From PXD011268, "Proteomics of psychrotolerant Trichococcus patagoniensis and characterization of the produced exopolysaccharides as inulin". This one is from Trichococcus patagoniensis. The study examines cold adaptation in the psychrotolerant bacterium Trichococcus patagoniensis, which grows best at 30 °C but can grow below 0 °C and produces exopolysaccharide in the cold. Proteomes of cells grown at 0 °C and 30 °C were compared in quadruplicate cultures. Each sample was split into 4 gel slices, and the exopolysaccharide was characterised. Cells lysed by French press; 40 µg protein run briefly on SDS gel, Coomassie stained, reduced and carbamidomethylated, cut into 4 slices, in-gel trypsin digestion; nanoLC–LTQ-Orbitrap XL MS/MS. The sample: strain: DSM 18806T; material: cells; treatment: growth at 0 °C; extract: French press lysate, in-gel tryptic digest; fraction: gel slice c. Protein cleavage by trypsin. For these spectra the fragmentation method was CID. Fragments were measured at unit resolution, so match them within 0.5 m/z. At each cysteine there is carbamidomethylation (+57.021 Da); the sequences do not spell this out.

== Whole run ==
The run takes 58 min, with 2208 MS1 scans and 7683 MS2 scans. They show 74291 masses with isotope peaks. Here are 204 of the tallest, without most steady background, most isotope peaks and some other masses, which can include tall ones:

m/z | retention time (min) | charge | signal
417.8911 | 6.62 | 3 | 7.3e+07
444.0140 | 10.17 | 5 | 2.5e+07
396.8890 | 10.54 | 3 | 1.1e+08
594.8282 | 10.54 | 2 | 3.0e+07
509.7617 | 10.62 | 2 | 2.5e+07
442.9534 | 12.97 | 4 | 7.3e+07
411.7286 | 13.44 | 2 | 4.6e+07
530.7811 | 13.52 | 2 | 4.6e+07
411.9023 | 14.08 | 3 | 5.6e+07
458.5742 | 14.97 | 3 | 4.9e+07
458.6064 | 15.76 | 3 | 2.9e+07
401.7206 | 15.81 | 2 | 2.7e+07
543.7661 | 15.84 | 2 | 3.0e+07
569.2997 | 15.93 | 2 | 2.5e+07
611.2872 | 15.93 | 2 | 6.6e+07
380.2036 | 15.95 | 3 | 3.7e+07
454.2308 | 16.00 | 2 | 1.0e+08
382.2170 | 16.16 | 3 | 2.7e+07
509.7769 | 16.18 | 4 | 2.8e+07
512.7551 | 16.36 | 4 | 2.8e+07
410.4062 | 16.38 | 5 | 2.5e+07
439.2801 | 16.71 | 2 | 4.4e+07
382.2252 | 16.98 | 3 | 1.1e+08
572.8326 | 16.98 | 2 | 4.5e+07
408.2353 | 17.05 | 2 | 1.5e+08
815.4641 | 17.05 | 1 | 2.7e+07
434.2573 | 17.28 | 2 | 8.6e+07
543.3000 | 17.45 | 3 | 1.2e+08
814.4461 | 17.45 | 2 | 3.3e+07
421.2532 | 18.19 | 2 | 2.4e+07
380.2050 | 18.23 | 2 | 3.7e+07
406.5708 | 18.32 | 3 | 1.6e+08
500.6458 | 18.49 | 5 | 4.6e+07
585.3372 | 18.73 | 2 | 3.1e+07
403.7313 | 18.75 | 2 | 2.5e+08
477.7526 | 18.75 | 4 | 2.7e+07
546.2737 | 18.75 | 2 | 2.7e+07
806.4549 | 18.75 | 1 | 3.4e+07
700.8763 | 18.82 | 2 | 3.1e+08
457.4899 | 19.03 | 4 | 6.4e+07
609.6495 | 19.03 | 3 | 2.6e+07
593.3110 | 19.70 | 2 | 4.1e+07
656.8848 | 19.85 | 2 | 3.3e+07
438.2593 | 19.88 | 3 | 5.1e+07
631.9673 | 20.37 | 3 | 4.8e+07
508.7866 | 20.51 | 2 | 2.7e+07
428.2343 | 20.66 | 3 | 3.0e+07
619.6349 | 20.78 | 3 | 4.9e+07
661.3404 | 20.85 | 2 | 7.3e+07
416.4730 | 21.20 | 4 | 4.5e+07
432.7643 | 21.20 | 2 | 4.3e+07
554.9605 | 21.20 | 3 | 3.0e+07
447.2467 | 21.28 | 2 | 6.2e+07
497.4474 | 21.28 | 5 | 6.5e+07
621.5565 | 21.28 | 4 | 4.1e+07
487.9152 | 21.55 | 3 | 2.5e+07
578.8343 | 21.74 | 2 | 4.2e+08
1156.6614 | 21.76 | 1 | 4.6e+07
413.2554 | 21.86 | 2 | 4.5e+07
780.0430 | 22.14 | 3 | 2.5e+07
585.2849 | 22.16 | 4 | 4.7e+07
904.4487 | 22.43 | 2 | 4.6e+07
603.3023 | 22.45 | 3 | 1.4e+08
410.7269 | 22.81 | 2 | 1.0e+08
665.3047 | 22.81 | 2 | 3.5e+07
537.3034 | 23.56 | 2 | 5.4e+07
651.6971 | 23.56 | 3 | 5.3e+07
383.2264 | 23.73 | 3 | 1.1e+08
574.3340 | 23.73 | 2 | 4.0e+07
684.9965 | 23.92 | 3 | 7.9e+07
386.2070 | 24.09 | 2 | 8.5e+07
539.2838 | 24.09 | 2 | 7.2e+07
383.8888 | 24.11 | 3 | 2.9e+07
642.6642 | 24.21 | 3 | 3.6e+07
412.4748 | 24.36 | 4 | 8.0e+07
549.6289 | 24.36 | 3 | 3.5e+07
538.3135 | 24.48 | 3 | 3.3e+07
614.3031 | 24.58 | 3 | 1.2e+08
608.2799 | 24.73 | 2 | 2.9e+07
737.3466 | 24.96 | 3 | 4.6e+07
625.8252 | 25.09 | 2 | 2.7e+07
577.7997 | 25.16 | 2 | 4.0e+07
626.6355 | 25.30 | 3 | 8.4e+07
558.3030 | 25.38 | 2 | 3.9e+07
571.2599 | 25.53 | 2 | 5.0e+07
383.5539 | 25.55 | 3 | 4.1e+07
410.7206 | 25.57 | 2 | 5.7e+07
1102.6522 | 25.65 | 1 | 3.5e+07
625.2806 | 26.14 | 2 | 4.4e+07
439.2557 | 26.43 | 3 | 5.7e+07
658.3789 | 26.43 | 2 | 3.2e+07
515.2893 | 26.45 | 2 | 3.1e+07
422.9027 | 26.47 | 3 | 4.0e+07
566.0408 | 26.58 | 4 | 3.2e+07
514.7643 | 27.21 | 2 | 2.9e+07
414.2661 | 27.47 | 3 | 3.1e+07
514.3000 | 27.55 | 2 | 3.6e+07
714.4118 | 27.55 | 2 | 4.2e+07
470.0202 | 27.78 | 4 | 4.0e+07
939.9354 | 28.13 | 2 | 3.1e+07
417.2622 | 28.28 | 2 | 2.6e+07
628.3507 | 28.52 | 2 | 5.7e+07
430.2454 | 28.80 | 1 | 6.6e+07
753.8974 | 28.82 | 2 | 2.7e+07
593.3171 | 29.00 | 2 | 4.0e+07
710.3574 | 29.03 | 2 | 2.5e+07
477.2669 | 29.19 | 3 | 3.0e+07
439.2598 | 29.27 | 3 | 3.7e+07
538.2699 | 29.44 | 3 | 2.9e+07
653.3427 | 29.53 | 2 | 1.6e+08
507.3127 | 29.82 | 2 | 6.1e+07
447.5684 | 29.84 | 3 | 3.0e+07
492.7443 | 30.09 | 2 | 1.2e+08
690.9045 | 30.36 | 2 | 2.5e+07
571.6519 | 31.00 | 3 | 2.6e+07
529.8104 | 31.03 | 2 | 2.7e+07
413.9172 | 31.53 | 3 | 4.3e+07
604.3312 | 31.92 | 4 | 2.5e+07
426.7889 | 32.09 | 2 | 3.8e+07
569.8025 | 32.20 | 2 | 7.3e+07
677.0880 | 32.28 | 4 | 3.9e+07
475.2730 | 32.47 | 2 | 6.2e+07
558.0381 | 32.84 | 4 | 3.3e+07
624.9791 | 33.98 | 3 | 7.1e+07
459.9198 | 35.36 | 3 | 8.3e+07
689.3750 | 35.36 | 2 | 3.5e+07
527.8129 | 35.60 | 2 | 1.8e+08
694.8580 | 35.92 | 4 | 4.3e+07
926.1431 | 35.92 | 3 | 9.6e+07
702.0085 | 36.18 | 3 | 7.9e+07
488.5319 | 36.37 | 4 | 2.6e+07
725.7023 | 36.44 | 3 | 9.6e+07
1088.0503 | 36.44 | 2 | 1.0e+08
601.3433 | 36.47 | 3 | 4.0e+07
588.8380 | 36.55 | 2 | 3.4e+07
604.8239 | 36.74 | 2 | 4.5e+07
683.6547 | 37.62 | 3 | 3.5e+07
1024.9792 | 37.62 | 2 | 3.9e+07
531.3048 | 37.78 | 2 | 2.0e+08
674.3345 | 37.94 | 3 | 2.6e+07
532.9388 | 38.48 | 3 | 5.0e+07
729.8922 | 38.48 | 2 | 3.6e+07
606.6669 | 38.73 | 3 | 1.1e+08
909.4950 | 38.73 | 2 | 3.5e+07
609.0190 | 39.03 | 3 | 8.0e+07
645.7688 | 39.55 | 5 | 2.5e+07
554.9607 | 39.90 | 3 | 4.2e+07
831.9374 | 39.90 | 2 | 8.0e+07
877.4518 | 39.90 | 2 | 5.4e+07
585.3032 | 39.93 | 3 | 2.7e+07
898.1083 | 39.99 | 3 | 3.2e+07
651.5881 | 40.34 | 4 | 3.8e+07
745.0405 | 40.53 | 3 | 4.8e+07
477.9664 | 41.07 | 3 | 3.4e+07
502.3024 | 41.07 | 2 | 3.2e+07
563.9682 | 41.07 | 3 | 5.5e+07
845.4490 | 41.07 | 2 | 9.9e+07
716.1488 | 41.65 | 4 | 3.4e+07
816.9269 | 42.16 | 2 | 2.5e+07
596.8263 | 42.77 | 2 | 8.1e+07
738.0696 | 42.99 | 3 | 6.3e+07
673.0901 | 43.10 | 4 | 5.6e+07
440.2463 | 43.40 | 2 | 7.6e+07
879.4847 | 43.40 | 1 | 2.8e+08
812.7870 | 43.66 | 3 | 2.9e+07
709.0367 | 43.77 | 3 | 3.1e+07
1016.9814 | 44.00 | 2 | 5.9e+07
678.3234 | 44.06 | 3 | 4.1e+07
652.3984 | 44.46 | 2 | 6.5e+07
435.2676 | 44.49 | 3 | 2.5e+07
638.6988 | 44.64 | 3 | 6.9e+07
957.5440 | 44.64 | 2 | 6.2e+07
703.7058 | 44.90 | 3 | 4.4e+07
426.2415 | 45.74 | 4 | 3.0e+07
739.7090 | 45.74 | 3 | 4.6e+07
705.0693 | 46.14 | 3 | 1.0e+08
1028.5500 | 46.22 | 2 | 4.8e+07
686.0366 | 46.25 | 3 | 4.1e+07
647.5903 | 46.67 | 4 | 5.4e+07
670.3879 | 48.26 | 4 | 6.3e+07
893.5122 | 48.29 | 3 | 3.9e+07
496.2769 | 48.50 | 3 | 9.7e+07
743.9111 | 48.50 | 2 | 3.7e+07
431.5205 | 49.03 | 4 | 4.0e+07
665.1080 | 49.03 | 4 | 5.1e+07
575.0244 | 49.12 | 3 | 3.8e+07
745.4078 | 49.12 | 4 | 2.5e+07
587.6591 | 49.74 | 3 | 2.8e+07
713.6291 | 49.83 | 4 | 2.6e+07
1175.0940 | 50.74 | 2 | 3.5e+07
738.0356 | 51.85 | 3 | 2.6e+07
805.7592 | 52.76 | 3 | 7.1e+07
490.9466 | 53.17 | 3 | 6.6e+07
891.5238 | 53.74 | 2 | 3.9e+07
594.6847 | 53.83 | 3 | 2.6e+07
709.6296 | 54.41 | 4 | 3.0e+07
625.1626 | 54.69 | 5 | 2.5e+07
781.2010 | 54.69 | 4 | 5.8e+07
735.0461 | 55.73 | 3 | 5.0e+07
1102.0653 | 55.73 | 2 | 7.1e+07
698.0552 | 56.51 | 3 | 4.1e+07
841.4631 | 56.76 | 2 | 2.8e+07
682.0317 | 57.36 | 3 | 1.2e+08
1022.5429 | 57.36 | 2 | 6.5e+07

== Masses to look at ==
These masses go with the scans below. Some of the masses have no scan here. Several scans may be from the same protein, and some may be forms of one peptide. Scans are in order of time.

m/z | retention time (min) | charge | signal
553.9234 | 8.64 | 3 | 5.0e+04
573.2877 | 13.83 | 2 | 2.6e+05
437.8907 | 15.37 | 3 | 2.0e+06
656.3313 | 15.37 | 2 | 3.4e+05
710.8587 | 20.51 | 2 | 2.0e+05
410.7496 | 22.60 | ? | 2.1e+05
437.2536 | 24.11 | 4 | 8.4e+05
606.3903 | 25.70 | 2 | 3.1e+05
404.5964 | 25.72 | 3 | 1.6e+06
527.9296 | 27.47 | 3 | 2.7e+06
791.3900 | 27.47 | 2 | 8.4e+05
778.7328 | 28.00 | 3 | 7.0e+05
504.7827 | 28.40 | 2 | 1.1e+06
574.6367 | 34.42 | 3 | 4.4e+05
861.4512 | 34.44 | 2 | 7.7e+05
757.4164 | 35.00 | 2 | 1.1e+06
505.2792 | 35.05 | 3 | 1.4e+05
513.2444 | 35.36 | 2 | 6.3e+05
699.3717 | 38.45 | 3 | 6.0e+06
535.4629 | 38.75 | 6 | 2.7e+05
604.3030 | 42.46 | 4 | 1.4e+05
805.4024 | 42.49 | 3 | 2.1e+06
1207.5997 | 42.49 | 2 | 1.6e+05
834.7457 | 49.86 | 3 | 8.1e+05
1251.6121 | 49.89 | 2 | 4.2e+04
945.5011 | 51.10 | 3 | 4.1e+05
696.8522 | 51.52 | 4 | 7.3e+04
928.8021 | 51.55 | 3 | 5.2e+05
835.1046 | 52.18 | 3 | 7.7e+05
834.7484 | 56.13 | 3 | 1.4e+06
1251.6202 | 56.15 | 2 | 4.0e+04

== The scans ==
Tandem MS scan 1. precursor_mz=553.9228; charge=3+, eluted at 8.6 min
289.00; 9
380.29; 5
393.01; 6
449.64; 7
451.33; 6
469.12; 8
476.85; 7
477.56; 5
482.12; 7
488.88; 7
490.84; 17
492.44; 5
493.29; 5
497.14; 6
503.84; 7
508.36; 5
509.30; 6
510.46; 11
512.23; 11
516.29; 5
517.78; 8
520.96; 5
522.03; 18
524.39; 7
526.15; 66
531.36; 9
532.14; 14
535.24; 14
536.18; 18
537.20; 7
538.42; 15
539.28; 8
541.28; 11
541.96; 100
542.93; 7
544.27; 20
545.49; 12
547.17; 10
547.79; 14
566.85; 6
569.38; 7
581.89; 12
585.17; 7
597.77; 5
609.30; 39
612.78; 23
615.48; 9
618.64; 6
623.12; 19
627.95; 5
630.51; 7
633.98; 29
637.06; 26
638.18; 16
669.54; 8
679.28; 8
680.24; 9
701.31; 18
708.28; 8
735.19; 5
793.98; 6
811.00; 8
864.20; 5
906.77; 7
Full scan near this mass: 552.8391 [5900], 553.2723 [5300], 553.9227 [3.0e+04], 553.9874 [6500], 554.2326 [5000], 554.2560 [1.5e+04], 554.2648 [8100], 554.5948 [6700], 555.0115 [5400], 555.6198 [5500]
Sequence: RHESIENNASEAM[Oxidation]R
Match probability: 99%
Ions assigned:
y3 393.01
b8++ 490.84
y4 522.03
b9++ 526.15
y5 609.30
b5 623.12
y6 680.24

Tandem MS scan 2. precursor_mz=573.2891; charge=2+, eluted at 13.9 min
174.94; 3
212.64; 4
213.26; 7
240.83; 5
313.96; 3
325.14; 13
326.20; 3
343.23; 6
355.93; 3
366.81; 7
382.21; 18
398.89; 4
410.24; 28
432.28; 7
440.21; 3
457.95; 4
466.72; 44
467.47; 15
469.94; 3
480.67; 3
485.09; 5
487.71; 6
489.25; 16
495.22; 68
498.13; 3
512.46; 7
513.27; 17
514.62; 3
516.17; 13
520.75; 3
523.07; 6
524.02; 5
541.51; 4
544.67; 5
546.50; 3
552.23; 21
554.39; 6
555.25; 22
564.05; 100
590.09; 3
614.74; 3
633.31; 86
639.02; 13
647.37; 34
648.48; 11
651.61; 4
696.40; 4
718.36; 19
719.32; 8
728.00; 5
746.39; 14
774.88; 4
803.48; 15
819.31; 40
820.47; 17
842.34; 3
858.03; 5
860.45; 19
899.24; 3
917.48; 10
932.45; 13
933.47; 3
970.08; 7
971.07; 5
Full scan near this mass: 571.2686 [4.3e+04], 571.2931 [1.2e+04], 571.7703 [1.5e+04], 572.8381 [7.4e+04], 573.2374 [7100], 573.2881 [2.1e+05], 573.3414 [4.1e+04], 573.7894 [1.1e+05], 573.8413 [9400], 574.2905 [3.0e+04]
Sequence: no reliable match

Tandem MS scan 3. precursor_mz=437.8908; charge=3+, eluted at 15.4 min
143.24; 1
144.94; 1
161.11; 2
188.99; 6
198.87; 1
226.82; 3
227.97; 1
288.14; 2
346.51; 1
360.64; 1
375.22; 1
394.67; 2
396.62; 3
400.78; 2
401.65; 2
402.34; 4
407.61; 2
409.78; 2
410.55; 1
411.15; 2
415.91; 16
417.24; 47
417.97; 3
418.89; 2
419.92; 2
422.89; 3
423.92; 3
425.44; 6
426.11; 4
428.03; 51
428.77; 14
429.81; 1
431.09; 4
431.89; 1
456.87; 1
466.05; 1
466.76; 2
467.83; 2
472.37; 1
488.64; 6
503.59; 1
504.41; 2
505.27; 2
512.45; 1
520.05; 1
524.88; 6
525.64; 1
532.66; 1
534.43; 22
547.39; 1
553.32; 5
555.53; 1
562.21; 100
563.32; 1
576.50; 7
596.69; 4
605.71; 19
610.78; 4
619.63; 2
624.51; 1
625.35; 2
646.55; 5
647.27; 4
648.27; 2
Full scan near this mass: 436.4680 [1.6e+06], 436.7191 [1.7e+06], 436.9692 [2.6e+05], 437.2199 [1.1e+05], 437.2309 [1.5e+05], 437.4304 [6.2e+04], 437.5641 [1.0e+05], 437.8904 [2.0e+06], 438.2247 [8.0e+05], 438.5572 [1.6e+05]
Sequence: TSFDTQKSELR
Match probability: 98%
Ions assigned:
a2 161.11
b2 188.99
y3 417.24
y9++ 562.21
y10++ 605.71

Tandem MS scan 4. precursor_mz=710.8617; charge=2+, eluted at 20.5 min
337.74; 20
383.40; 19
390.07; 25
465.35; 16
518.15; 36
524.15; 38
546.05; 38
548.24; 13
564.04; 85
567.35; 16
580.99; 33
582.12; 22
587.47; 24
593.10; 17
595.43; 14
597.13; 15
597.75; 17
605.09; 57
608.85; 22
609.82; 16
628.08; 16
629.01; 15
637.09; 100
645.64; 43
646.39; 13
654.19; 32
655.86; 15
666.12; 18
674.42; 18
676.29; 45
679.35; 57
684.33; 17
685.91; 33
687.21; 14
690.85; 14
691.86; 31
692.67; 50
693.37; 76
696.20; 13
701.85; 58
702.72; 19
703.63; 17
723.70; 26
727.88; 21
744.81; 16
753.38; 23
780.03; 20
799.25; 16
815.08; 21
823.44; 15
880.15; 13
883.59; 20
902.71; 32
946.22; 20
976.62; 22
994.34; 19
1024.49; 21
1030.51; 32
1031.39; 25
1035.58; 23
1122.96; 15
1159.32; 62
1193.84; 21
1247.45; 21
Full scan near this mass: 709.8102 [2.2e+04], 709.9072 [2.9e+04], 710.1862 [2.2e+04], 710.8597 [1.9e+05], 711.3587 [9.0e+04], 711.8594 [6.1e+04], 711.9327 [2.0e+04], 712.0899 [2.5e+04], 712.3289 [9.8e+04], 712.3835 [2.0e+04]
Sequence: ILAENGFASKQNE
Match probability: 99%
Ions assigned:
y3 390.07
y4 518.15
b5-NH3 524.15
y11++ 597.75
y5 605.09
y12++ 654.19
y6 676.29
precursor-H2O++ 701.85
b8-NH3 799.25
y7 823.44
y8 880.15
y9 994.34
b11 1159.32

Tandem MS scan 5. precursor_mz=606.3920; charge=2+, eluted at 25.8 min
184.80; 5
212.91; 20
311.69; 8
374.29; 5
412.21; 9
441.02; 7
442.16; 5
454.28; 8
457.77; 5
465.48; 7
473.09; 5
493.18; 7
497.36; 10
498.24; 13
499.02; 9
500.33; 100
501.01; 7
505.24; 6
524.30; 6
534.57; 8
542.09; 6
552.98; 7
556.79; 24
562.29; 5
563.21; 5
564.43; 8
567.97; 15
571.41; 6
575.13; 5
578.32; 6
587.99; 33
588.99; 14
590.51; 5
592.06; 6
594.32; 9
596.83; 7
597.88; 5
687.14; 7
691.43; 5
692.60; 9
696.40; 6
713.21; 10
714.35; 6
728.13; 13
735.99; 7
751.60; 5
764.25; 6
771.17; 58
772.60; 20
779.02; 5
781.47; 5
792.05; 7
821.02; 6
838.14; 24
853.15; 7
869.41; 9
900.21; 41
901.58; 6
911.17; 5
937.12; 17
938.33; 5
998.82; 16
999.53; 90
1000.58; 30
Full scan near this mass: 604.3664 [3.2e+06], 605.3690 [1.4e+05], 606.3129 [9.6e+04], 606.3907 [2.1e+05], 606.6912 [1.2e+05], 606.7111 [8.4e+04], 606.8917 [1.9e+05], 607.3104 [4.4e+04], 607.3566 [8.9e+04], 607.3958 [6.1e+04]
Sequence: VIVEGINIVKK
Match probability: 99%
Ions assigned:
a2 184.80
b2 212.91
b4 441.02
b5 498.24
y9++ 500.33
y10++ 556.79
y7 771.17
b8 838.14
y8 900.21
b9 937.12
y9 999.53
y9 13C 1000.58

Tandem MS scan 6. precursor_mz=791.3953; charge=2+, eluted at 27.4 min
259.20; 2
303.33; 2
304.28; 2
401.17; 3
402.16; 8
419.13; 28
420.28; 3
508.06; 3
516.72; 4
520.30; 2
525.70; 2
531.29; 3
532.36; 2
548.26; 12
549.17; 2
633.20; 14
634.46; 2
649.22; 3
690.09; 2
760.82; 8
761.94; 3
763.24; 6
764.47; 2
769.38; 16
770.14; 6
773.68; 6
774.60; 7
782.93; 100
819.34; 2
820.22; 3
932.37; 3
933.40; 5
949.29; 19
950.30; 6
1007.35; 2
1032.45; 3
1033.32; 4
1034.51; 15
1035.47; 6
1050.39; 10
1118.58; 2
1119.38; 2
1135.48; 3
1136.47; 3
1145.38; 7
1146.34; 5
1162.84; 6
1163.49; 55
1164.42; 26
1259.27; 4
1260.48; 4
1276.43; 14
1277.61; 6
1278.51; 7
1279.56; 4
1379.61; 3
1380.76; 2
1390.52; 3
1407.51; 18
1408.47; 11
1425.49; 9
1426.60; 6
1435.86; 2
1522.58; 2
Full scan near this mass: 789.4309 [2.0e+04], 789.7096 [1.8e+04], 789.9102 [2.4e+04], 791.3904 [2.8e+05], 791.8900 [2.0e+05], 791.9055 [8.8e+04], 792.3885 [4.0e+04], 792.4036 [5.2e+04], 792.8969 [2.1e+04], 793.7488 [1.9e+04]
Sequence: RFDETNGETILMR
Match probability: 99%
Ions assigned:
y3-NH3 or b3-NH3 402.16
b3 or y3 419.13
a4 520.30
b4 548.26
b4 13C 549.17
y5 633.20
b5 649.22
b6 763.24
y7 819.34
b7 820.22
b8-NH3 932.37
y8 933.40
b8 949.29
b8 13C 950.30
b9-H2O 1032.45
b9-NH3 1033.32
y9 1034.51
y9 13C 1035.47
b9 1050.39
a10 1135.48
y10 1163.49
y10 13C 1164.42
y11-H2O 1260.48
b11 1276.43
b11 13C 1277.61
y11 1278.51
y11 13C 1279.56
a12 1379.61
b12-NH3 1390.52
b12 1407.51
b12 13C 1408.47
y12 1425.49
y12 13C 1426.60

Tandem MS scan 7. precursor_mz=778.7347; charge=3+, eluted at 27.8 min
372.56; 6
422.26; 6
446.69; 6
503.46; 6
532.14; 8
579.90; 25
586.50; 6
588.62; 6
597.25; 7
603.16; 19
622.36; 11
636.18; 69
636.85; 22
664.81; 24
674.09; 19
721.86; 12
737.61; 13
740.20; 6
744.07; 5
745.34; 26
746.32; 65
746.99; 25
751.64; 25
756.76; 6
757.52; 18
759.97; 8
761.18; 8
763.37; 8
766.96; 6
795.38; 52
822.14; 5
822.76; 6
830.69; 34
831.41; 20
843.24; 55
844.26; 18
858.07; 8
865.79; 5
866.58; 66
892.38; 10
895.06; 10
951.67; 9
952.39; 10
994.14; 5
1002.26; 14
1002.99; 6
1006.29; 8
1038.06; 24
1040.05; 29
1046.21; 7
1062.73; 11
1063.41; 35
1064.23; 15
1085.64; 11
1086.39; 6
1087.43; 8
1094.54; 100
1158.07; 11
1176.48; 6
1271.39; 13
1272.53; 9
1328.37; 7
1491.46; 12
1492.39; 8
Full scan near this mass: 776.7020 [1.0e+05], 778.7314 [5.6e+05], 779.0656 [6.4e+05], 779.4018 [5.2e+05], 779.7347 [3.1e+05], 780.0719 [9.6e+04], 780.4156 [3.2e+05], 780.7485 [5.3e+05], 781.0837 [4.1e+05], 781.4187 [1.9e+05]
Sequence: RVPPM[Dioxidation]FVPMAIGNM[Oxidation]AAGNTAIK
Match probability: 55%
Also possible: RVPPMFVPM[Dioxidation]AIGNM[Oxidation]AAGNTAIK (confidence 30%)
Ions assigned under the best match:
y9++ 446.69
y11++ 532.14
b10++ or y12-H2O++ 579.90
y12++ 588.62
y6 603.16
b11++ 636.18
b12++ 664.81
y7 674.09
b13++ 721.86
y8 745.34
b14++ 795.38
b15++ 830.69
b16++ 866.58
y9 892.38
b17++ 895.06
b18++ 952.39
b19++ 1002.26
y10 1006.29
b20++ 1038.06
y20++ 1040.05
y11 1063.41
y11 13C 1064.23
b21-H2O++ 1085.64
b9 1087.43
b21++ 1094.54
y12 1176.48
b11 1271.39
b11 13C 1272.53
b12 1328.37

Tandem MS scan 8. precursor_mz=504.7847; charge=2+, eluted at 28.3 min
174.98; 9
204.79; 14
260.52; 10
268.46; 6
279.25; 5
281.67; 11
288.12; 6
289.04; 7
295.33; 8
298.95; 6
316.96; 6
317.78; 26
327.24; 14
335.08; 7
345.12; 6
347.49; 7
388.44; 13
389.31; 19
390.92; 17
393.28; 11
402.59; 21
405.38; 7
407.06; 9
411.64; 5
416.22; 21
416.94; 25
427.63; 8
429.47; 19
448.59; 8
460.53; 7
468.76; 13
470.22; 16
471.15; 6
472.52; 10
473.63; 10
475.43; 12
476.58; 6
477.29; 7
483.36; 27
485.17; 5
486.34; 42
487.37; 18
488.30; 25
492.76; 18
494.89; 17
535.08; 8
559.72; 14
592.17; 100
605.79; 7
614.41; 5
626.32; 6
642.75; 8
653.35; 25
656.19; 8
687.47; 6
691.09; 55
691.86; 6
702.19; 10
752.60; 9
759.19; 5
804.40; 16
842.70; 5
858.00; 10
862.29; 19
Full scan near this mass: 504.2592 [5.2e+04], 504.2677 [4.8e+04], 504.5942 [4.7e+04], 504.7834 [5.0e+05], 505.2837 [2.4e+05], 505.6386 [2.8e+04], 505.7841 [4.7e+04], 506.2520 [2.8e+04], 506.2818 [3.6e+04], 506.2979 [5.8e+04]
Sequence: GFLVGQIM[Oxidation]K
Match probability: 99%
Ions assigned:
b2 204.79
b3 317.78
y7++ 402.59
y3 407.06
b4 416.94
y4 535.08
y5 592.17
y6 691.09
y7 804.40
b8 862.29

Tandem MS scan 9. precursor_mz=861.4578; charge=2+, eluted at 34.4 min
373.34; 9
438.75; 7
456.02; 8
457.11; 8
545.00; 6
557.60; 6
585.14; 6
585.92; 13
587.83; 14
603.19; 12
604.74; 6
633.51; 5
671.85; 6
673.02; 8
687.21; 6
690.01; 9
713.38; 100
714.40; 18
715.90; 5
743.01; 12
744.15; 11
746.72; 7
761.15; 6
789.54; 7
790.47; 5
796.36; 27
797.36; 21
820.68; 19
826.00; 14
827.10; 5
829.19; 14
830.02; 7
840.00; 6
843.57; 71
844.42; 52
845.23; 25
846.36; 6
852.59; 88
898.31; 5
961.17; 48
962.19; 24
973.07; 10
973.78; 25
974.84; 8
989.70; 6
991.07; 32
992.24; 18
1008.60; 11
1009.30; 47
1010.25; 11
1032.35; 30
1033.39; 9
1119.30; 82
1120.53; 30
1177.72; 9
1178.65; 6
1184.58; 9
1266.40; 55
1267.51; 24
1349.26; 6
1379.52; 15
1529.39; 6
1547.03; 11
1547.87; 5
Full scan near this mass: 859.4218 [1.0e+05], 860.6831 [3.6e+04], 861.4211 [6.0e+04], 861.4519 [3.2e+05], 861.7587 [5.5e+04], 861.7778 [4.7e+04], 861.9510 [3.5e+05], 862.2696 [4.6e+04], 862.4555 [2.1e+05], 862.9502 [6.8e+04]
Sequence: QTLLFSATM[Oxidation]PNEVVR
Match probability: 99%
Ions assigned:
b4 456.02
b5-H2O 585.14
b5 603.19
b6 or y12++ 690.01
y6 713.38
y6 13C 714.40
y13++ 746.72
b7 761.15
precursor-H2O++ 852.59
y8 961.17
y8 13C 962.19
b9 1009.30
b9 13C 1010.25
y9 1032.35
y9 13C 1033.39
y10 1119.30
y11 1266.40
y11 13C 1267.51
y12 1379.52

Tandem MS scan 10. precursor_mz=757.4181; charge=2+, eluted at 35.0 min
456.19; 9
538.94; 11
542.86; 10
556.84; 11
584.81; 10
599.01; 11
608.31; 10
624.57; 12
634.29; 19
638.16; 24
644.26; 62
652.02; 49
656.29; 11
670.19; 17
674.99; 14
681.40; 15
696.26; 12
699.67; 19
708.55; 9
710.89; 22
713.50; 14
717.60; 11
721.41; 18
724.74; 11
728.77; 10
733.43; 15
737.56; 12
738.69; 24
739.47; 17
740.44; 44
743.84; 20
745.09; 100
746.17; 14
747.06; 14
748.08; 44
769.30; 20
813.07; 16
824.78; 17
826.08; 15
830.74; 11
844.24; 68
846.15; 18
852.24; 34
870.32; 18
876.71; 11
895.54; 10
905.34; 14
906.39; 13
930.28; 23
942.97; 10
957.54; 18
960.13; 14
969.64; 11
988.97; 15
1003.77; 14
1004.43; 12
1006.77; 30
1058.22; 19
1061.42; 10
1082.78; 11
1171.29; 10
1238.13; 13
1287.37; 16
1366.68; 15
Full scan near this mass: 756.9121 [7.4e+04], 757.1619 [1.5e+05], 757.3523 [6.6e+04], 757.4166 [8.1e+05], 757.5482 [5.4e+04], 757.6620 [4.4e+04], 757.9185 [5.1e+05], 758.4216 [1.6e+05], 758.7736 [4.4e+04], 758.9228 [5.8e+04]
Sequence: TGIALTLVTPNEER
Match probability: 90%
Ions assigned:
b5 456.19
y5 644.26
b7 670.19
y6 745.09
y6 13C 746.17
precursor-H2O++ 748.08
b8 769.30
y7 844.24
b9-H2O 852.24
b9 870.32
y9 1058.22
y10 1171.29

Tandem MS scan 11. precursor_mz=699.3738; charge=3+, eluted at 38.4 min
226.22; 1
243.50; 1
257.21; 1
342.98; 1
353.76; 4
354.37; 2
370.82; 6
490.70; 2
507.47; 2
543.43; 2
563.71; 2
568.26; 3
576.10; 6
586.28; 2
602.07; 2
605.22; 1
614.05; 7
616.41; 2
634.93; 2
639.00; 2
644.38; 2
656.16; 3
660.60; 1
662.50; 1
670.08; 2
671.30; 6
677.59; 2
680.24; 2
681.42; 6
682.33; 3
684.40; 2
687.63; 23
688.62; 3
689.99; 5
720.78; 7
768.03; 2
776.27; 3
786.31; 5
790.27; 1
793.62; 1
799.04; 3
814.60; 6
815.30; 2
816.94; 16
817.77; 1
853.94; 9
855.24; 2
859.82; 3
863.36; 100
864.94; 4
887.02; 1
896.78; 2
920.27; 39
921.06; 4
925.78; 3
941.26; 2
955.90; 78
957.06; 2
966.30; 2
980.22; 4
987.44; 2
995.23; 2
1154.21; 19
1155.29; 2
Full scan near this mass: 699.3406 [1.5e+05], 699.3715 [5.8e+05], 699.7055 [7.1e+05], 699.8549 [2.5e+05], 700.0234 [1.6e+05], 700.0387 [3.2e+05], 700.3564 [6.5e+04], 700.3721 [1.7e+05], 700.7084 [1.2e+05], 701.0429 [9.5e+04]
Sequence: GQANPGMVNQLLAQELEKR
Match probability: 90%
Ions assigned:
b7 656.16
y11++ 671.30
y15++ 863.36
y16++ 920.27
y17++ 955.90

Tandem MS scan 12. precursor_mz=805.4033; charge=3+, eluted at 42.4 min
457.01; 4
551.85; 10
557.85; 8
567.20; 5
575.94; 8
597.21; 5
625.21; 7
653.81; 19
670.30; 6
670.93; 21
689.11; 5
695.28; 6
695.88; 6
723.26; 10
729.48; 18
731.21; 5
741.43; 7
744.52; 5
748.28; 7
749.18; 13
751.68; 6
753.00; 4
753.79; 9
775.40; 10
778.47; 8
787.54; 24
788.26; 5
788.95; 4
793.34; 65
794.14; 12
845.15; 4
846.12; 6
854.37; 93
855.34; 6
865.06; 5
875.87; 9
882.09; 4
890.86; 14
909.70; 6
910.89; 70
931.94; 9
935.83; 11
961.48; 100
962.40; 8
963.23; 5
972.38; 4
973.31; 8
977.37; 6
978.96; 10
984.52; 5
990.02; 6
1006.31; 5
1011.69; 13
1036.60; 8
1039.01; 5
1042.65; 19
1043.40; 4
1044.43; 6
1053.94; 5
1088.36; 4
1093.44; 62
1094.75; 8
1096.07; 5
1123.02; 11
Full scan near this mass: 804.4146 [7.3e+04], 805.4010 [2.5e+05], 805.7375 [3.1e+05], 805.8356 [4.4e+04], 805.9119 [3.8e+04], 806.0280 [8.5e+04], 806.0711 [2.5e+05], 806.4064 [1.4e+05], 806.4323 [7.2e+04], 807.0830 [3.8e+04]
Sequence: EVTYTLSNSLGFGGHNAVLCFK
Match probability: 99%
Ions assigned:
y10++ 551.85
y4 567.20
y12++ 653.81
y20+++ 729.48
y14++ 753.79
y16++ 854.37
y17++ 910.89
y18++ 961.48
y20++ 1093.44

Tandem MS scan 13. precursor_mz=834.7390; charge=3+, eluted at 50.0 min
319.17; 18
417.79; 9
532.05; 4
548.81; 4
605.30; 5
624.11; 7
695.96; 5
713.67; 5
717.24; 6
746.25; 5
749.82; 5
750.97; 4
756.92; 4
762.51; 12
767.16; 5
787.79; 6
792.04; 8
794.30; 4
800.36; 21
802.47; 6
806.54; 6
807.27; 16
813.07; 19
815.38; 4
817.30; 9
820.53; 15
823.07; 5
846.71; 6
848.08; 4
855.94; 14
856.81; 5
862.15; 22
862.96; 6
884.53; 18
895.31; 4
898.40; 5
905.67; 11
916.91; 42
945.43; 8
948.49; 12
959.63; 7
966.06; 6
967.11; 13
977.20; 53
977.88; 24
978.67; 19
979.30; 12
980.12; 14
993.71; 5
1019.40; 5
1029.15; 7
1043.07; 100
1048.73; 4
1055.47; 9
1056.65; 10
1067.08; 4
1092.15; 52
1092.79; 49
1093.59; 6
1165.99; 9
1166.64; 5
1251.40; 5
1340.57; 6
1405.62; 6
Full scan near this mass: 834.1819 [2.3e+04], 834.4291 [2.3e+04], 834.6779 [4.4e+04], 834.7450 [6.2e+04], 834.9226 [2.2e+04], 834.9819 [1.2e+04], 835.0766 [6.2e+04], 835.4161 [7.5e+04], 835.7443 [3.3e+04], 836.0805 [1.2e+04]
Sequence: NGFVMGEGAGILM[Oxidation]LENLDHALER
Match probability: 90%
Ions assigned:
b3 319.17
y9++ 548.81
y10++ 605.30
b7-H2O 717.24
y13++ 792.04
y14++ 820.53
y15++ 855.94
y16++ 884.53
y18++ 977.20
y19++ 1043.07
y20++ 1092.79
y21++ 1165.99

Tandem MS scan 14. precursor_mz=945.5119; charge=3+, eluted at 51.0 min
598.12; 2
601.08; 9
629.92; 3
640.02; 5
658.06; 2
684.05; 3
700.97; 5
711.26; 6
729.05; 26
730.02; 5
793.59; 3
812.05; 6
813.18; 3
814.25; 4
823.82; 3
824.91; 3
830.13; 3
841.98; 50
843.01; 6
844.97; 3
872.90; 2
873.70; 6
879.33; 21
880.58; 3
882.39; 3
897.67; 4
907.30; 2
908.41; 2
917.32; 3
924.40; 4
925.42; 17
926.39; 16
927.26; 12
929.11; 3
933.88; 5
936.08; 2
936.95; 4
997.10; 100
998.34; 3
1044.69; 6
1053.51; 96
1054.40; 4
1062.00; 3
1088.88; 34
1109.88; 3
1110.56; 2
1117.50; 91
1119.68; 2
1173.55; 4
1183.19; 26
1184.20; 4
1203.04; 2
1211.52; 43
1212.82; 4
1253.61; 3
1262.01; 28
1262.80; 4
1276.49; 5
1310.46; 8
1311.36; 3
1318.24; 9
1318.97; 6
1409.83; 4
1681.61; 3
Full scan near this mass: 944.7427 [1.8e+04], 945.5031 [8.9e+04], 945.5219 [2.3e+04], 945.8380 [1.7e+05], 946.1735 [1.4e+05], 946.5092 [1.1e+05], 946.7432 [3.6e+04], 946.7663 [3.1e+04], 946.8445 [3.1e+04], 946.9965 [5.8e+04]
Sequence: VVITGMGAITPLGNTVTEYWDGIKNGK
Match probability: 90%
Ions assigned:
y6-H2O 598.12
b6 601.08
b7 658.06
b8 729.05
b8 13C 730.02
y24+++ or b9 841.98
y25+++ 879.33
y16++ 897.67
y8 917.32
b10-H2O 925.42
y18++ 997.10
y19++ 1053.51
y20++ 1088.88
b21++ 1109.88
y21++ 1117.50
y22++ 1183.19
y23++ 1211.52
y24++ 1262.01
y11 1310.46
y11 13C 1311.36
y25++ 1318.24
y15 1681.61

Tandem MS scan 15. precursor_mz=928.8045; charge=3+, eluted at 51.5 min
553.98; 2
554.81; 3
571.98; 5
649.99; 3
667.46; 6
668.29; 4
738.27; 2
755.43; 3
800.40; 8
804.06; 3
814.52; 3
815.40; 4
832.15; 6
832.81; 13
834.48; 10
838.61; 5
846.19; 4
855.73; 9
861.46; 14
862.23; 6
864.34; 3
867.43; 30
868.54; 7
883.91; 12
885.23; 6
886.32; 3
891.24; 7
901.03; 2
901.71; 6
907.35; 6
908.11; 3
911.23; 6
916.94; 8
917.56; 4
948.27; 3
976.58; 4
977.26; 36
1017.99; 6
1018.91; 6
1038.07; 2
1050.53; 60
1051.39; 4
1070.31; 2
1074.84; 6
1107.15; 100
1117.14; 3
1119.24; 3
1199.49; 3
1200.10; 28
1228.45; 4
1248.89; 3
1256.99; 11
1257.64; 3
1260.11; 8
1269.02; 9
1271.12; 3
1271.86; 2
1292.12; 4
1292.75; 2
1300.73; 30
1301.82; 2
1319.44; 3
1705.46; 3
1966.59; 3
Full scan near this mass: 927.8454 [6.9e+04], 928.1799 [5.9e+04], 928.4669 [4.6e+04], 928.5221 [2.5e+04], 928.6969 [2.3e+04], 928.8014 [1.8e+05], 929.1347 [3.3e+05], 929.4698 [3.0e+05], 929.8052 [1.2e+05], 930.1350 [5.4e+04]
Sequence: LASNWLM[Oxidation]GEVSAYLNSEKVELADTK
Match probability: 99%
Ions assigned:
b7 832.81
y16++ 883.91
y18++ 977.26
y19++ 1050.53
y20++ 1107.15
y21++ 1200.10
y23++ 1300.73

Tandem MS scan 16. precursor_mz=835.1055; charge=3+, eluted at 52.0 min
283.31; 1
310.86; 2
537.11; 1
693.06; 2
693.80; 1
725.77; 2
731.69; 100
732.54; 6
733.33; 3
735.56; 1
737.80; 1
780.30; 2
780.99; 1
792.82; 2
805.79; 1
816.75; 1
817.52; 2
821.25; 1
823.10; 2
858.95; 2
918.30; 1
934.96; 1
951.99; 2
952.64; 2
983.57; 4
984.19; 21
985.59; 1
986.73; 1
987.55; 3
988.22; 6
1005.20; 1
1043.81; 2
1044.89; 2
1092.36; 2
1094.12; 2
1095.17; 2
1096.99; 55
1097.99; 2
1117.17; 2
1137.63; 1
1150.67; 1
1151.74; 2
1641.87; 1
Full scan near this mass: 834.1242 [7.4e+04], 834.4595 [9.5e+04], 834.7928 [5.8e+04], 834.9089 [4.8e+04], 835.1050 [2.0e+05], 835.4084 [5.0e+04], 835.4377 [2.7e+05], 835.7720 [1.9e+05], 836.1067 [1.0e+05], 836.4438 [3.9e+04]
Sequence: YFPEPDLPGLTISQEWIDRVK
Match probability: 60%
Ions assigned:
y19-H2O+++ 725.77
y19+++ 731.69
y17++ 984.19
y19++ 1096.99
y14 1641.87

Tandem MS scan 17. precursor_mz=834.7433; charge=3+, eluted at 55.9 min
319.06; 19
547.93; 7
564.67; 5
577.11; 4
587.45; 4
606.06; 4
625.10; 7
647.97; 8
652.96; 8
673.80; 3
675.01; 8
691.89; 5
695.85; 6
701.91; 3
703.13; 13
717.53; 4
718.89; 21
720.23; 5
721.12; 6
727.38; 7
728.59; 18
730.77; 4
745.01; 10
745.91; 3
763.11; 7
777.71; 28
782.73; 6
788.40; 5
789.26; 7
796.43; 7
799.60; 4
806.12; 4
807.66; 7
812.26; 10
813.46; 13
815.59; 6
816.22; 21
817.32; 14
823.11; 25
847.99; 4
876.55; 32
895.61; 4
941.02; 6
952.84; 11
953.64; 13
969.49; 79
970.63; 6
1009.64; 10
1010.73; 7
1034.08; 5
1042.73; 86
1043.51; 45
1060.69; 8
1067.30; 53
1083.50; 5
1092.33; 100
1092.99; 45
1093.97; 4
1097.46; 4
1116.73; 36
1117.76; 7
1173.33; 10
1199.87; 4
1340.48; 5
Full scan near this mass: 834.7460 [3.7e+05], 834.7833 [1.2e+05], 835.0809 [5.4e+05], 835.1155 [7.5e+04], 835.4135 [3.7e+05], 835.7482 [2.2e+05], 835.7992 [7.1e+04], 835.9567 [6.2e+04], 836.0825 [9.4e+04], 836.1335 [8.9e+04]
Sequence: NGFVM[Oxidation]GEGAGILMLENLDHALER
Match probability: 99%
Ions assigned:
b3 319.06
y12++ 727.38
y21+++ 777.71
y14++ 812.26
y15++ 847.99
y16++ 876.55
y17++ 941.02
y18++ 969.49
y20++ 1092.33

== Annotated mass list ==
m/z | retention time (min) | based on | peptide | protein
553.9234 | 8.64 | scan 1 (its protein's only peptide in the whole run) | RHESIENNASEAM[Oxidation]R | Cof subfamily protein (Haloacid dehalogenase superfamily)/HAD superfamily hydrolase (TIGR01484 family) (A0A2T5IRB3) (rests on one peptide)
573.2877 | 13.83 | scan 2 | unlabelled | -
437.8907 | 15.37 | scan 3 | TSFDTQKSELR | dbpA
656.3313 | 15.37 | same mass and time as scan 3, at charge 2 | TSFDTQKSELR | dbpA
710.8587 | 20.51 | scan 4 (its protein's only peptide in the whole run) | ILAENGFASKQNE | Virulence factor (A0A2T5ID88) (rests on one peptide)
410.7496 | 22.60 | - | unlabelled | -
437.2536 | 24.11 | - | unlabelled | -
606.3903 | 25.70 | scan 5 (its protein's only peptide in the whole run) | VIVEGINIVKK | rplX (rests on one peptide)
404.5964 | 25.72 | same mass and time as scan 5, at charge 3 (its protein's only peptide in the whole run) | VIVEGINIVKK | rplX (rests on one peptide)
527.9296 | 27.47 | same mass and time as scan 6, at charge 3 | RFDETNGETILMR | gatB
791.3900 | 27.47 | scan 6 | RFDETNGETILMR | gatB
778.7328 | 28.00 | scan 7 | RVPPM[Dioxidation]FVPMAIGNM[Oxidation]AAGNTAIK (site uncertain) | 3-oxoacyl-[acyl-carrier-protein] synthase 2 (A0A2T5IKG9)
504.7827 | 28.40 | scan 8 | GFLVGQIM[Oxidation]K | gatB
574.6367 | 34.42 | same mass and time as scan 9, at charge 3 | QTLLFSATM[Oxidation]PNEVVR | dbpA
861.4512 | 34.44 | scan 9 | QTLLFSATM[Oxidation]PNEVVR | dbpA
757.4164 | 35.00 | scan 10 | TGIALTLVTPNEER | dbpA
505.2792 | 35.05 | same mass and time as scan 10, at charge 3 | TGIALTLVTPNEER | dbpA
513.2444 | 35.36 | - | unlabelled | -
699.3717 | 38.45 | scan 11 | GQANPGMVNQLLAQELEKR | gatB
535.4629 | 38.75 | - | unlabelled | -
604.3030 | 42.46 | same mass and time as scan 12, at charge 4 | EVTYTLSNSLGFGGHNAVLCFK | 3-oxoacyl-[acyl-carrier-protein] synthase 2 (A0A2T5IKG9)
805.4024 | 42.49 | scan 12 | EVTYTLSNSLGFGGHNAVLCFK | 3-oxoacyl-[acyl-carrier-protein] synthase 2 (A0A2T5IKG9)
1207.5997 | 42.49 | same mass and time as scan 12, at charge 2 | EVTYTLSNSLGFGGHNAVLCFK | 3-oxoacyl-[acyl-carrier-protein] synthase 2 (A0A2T5IKG9)
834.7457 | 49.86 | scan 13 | NGFVMGEGAGILM[Oxidation]LENLDHALER | 3-oxoacyl-[acyl-carrier-protein] synthase 2 (A0A2T5IKG9)
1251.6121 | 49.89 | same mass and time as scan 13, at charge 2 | NGFVMGEGAGILM[Oxidation]LENLDHALER | 3-oxoacyl-[acyl-carrier-protein] synthase 2 (A0A2T5IKG9)
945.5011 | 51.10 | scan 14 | VVITGMGAITPLGNTVTEYWDGIKNGK | 3-oxoacyl-[acyl-carrier-protein] synthase 2 (A0A2T5IKG9)
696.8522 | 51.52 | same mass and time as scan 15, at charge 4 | LASNWLM[Oxidation]GEVSAYLNSEKVELADTK | gatB
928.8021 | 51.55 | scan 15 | LASNWLM[Oxidation]GEVSAYLNSEKVELADTK | gatB
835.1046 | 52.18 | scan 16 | YFPEPDLPGLTISQEWIDRVK (uncertain) | gatB, if the peptide is right
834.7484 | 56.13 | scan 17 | NGFVM[Oxidation]GEGAGILMLENLDHALER | 3-oxoacyl-[acyl-carrier-protein] synthase 2 (A0A2T5IKG9)
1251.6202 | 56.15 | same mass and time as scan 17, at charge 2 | NGFVM[Oxidation]GEGAGILMLENLDHALER | 3-oxoacyl-[acyl-carrier-protein] synthase 2 (A0A2T5IKG9)

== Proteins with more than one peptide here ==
- Scans 3, 9 and 10: 3 peptides of ATP-dependent RNA helicase DbpA (dbpA, A0A2T5IB93). These scans cover residues 110-120, 179-193 and 340-353 of its 482 residues.
- Scans 6, 8, 11 and 15: 4 peptides of Aspartyl/glutamyl-tRNA(Asn/Gln) amidotransferase subunit B (gatB, A0A2T5IMB8). These scans cover residues 248-260, 340-364, 446-454 and 458-476 of its 476 residues. Scan 16 may belong here too.
- Scans 7, 12, 13, 14 and 17: 4 peptides of 3-oxoacyl-[acyl-carrier-protein] synthase 2 (C8U37_10974, A0A2T5IKG9). These scans cover residues 4-30, 127-148, 225-247 and 386-407 of its 411 residues.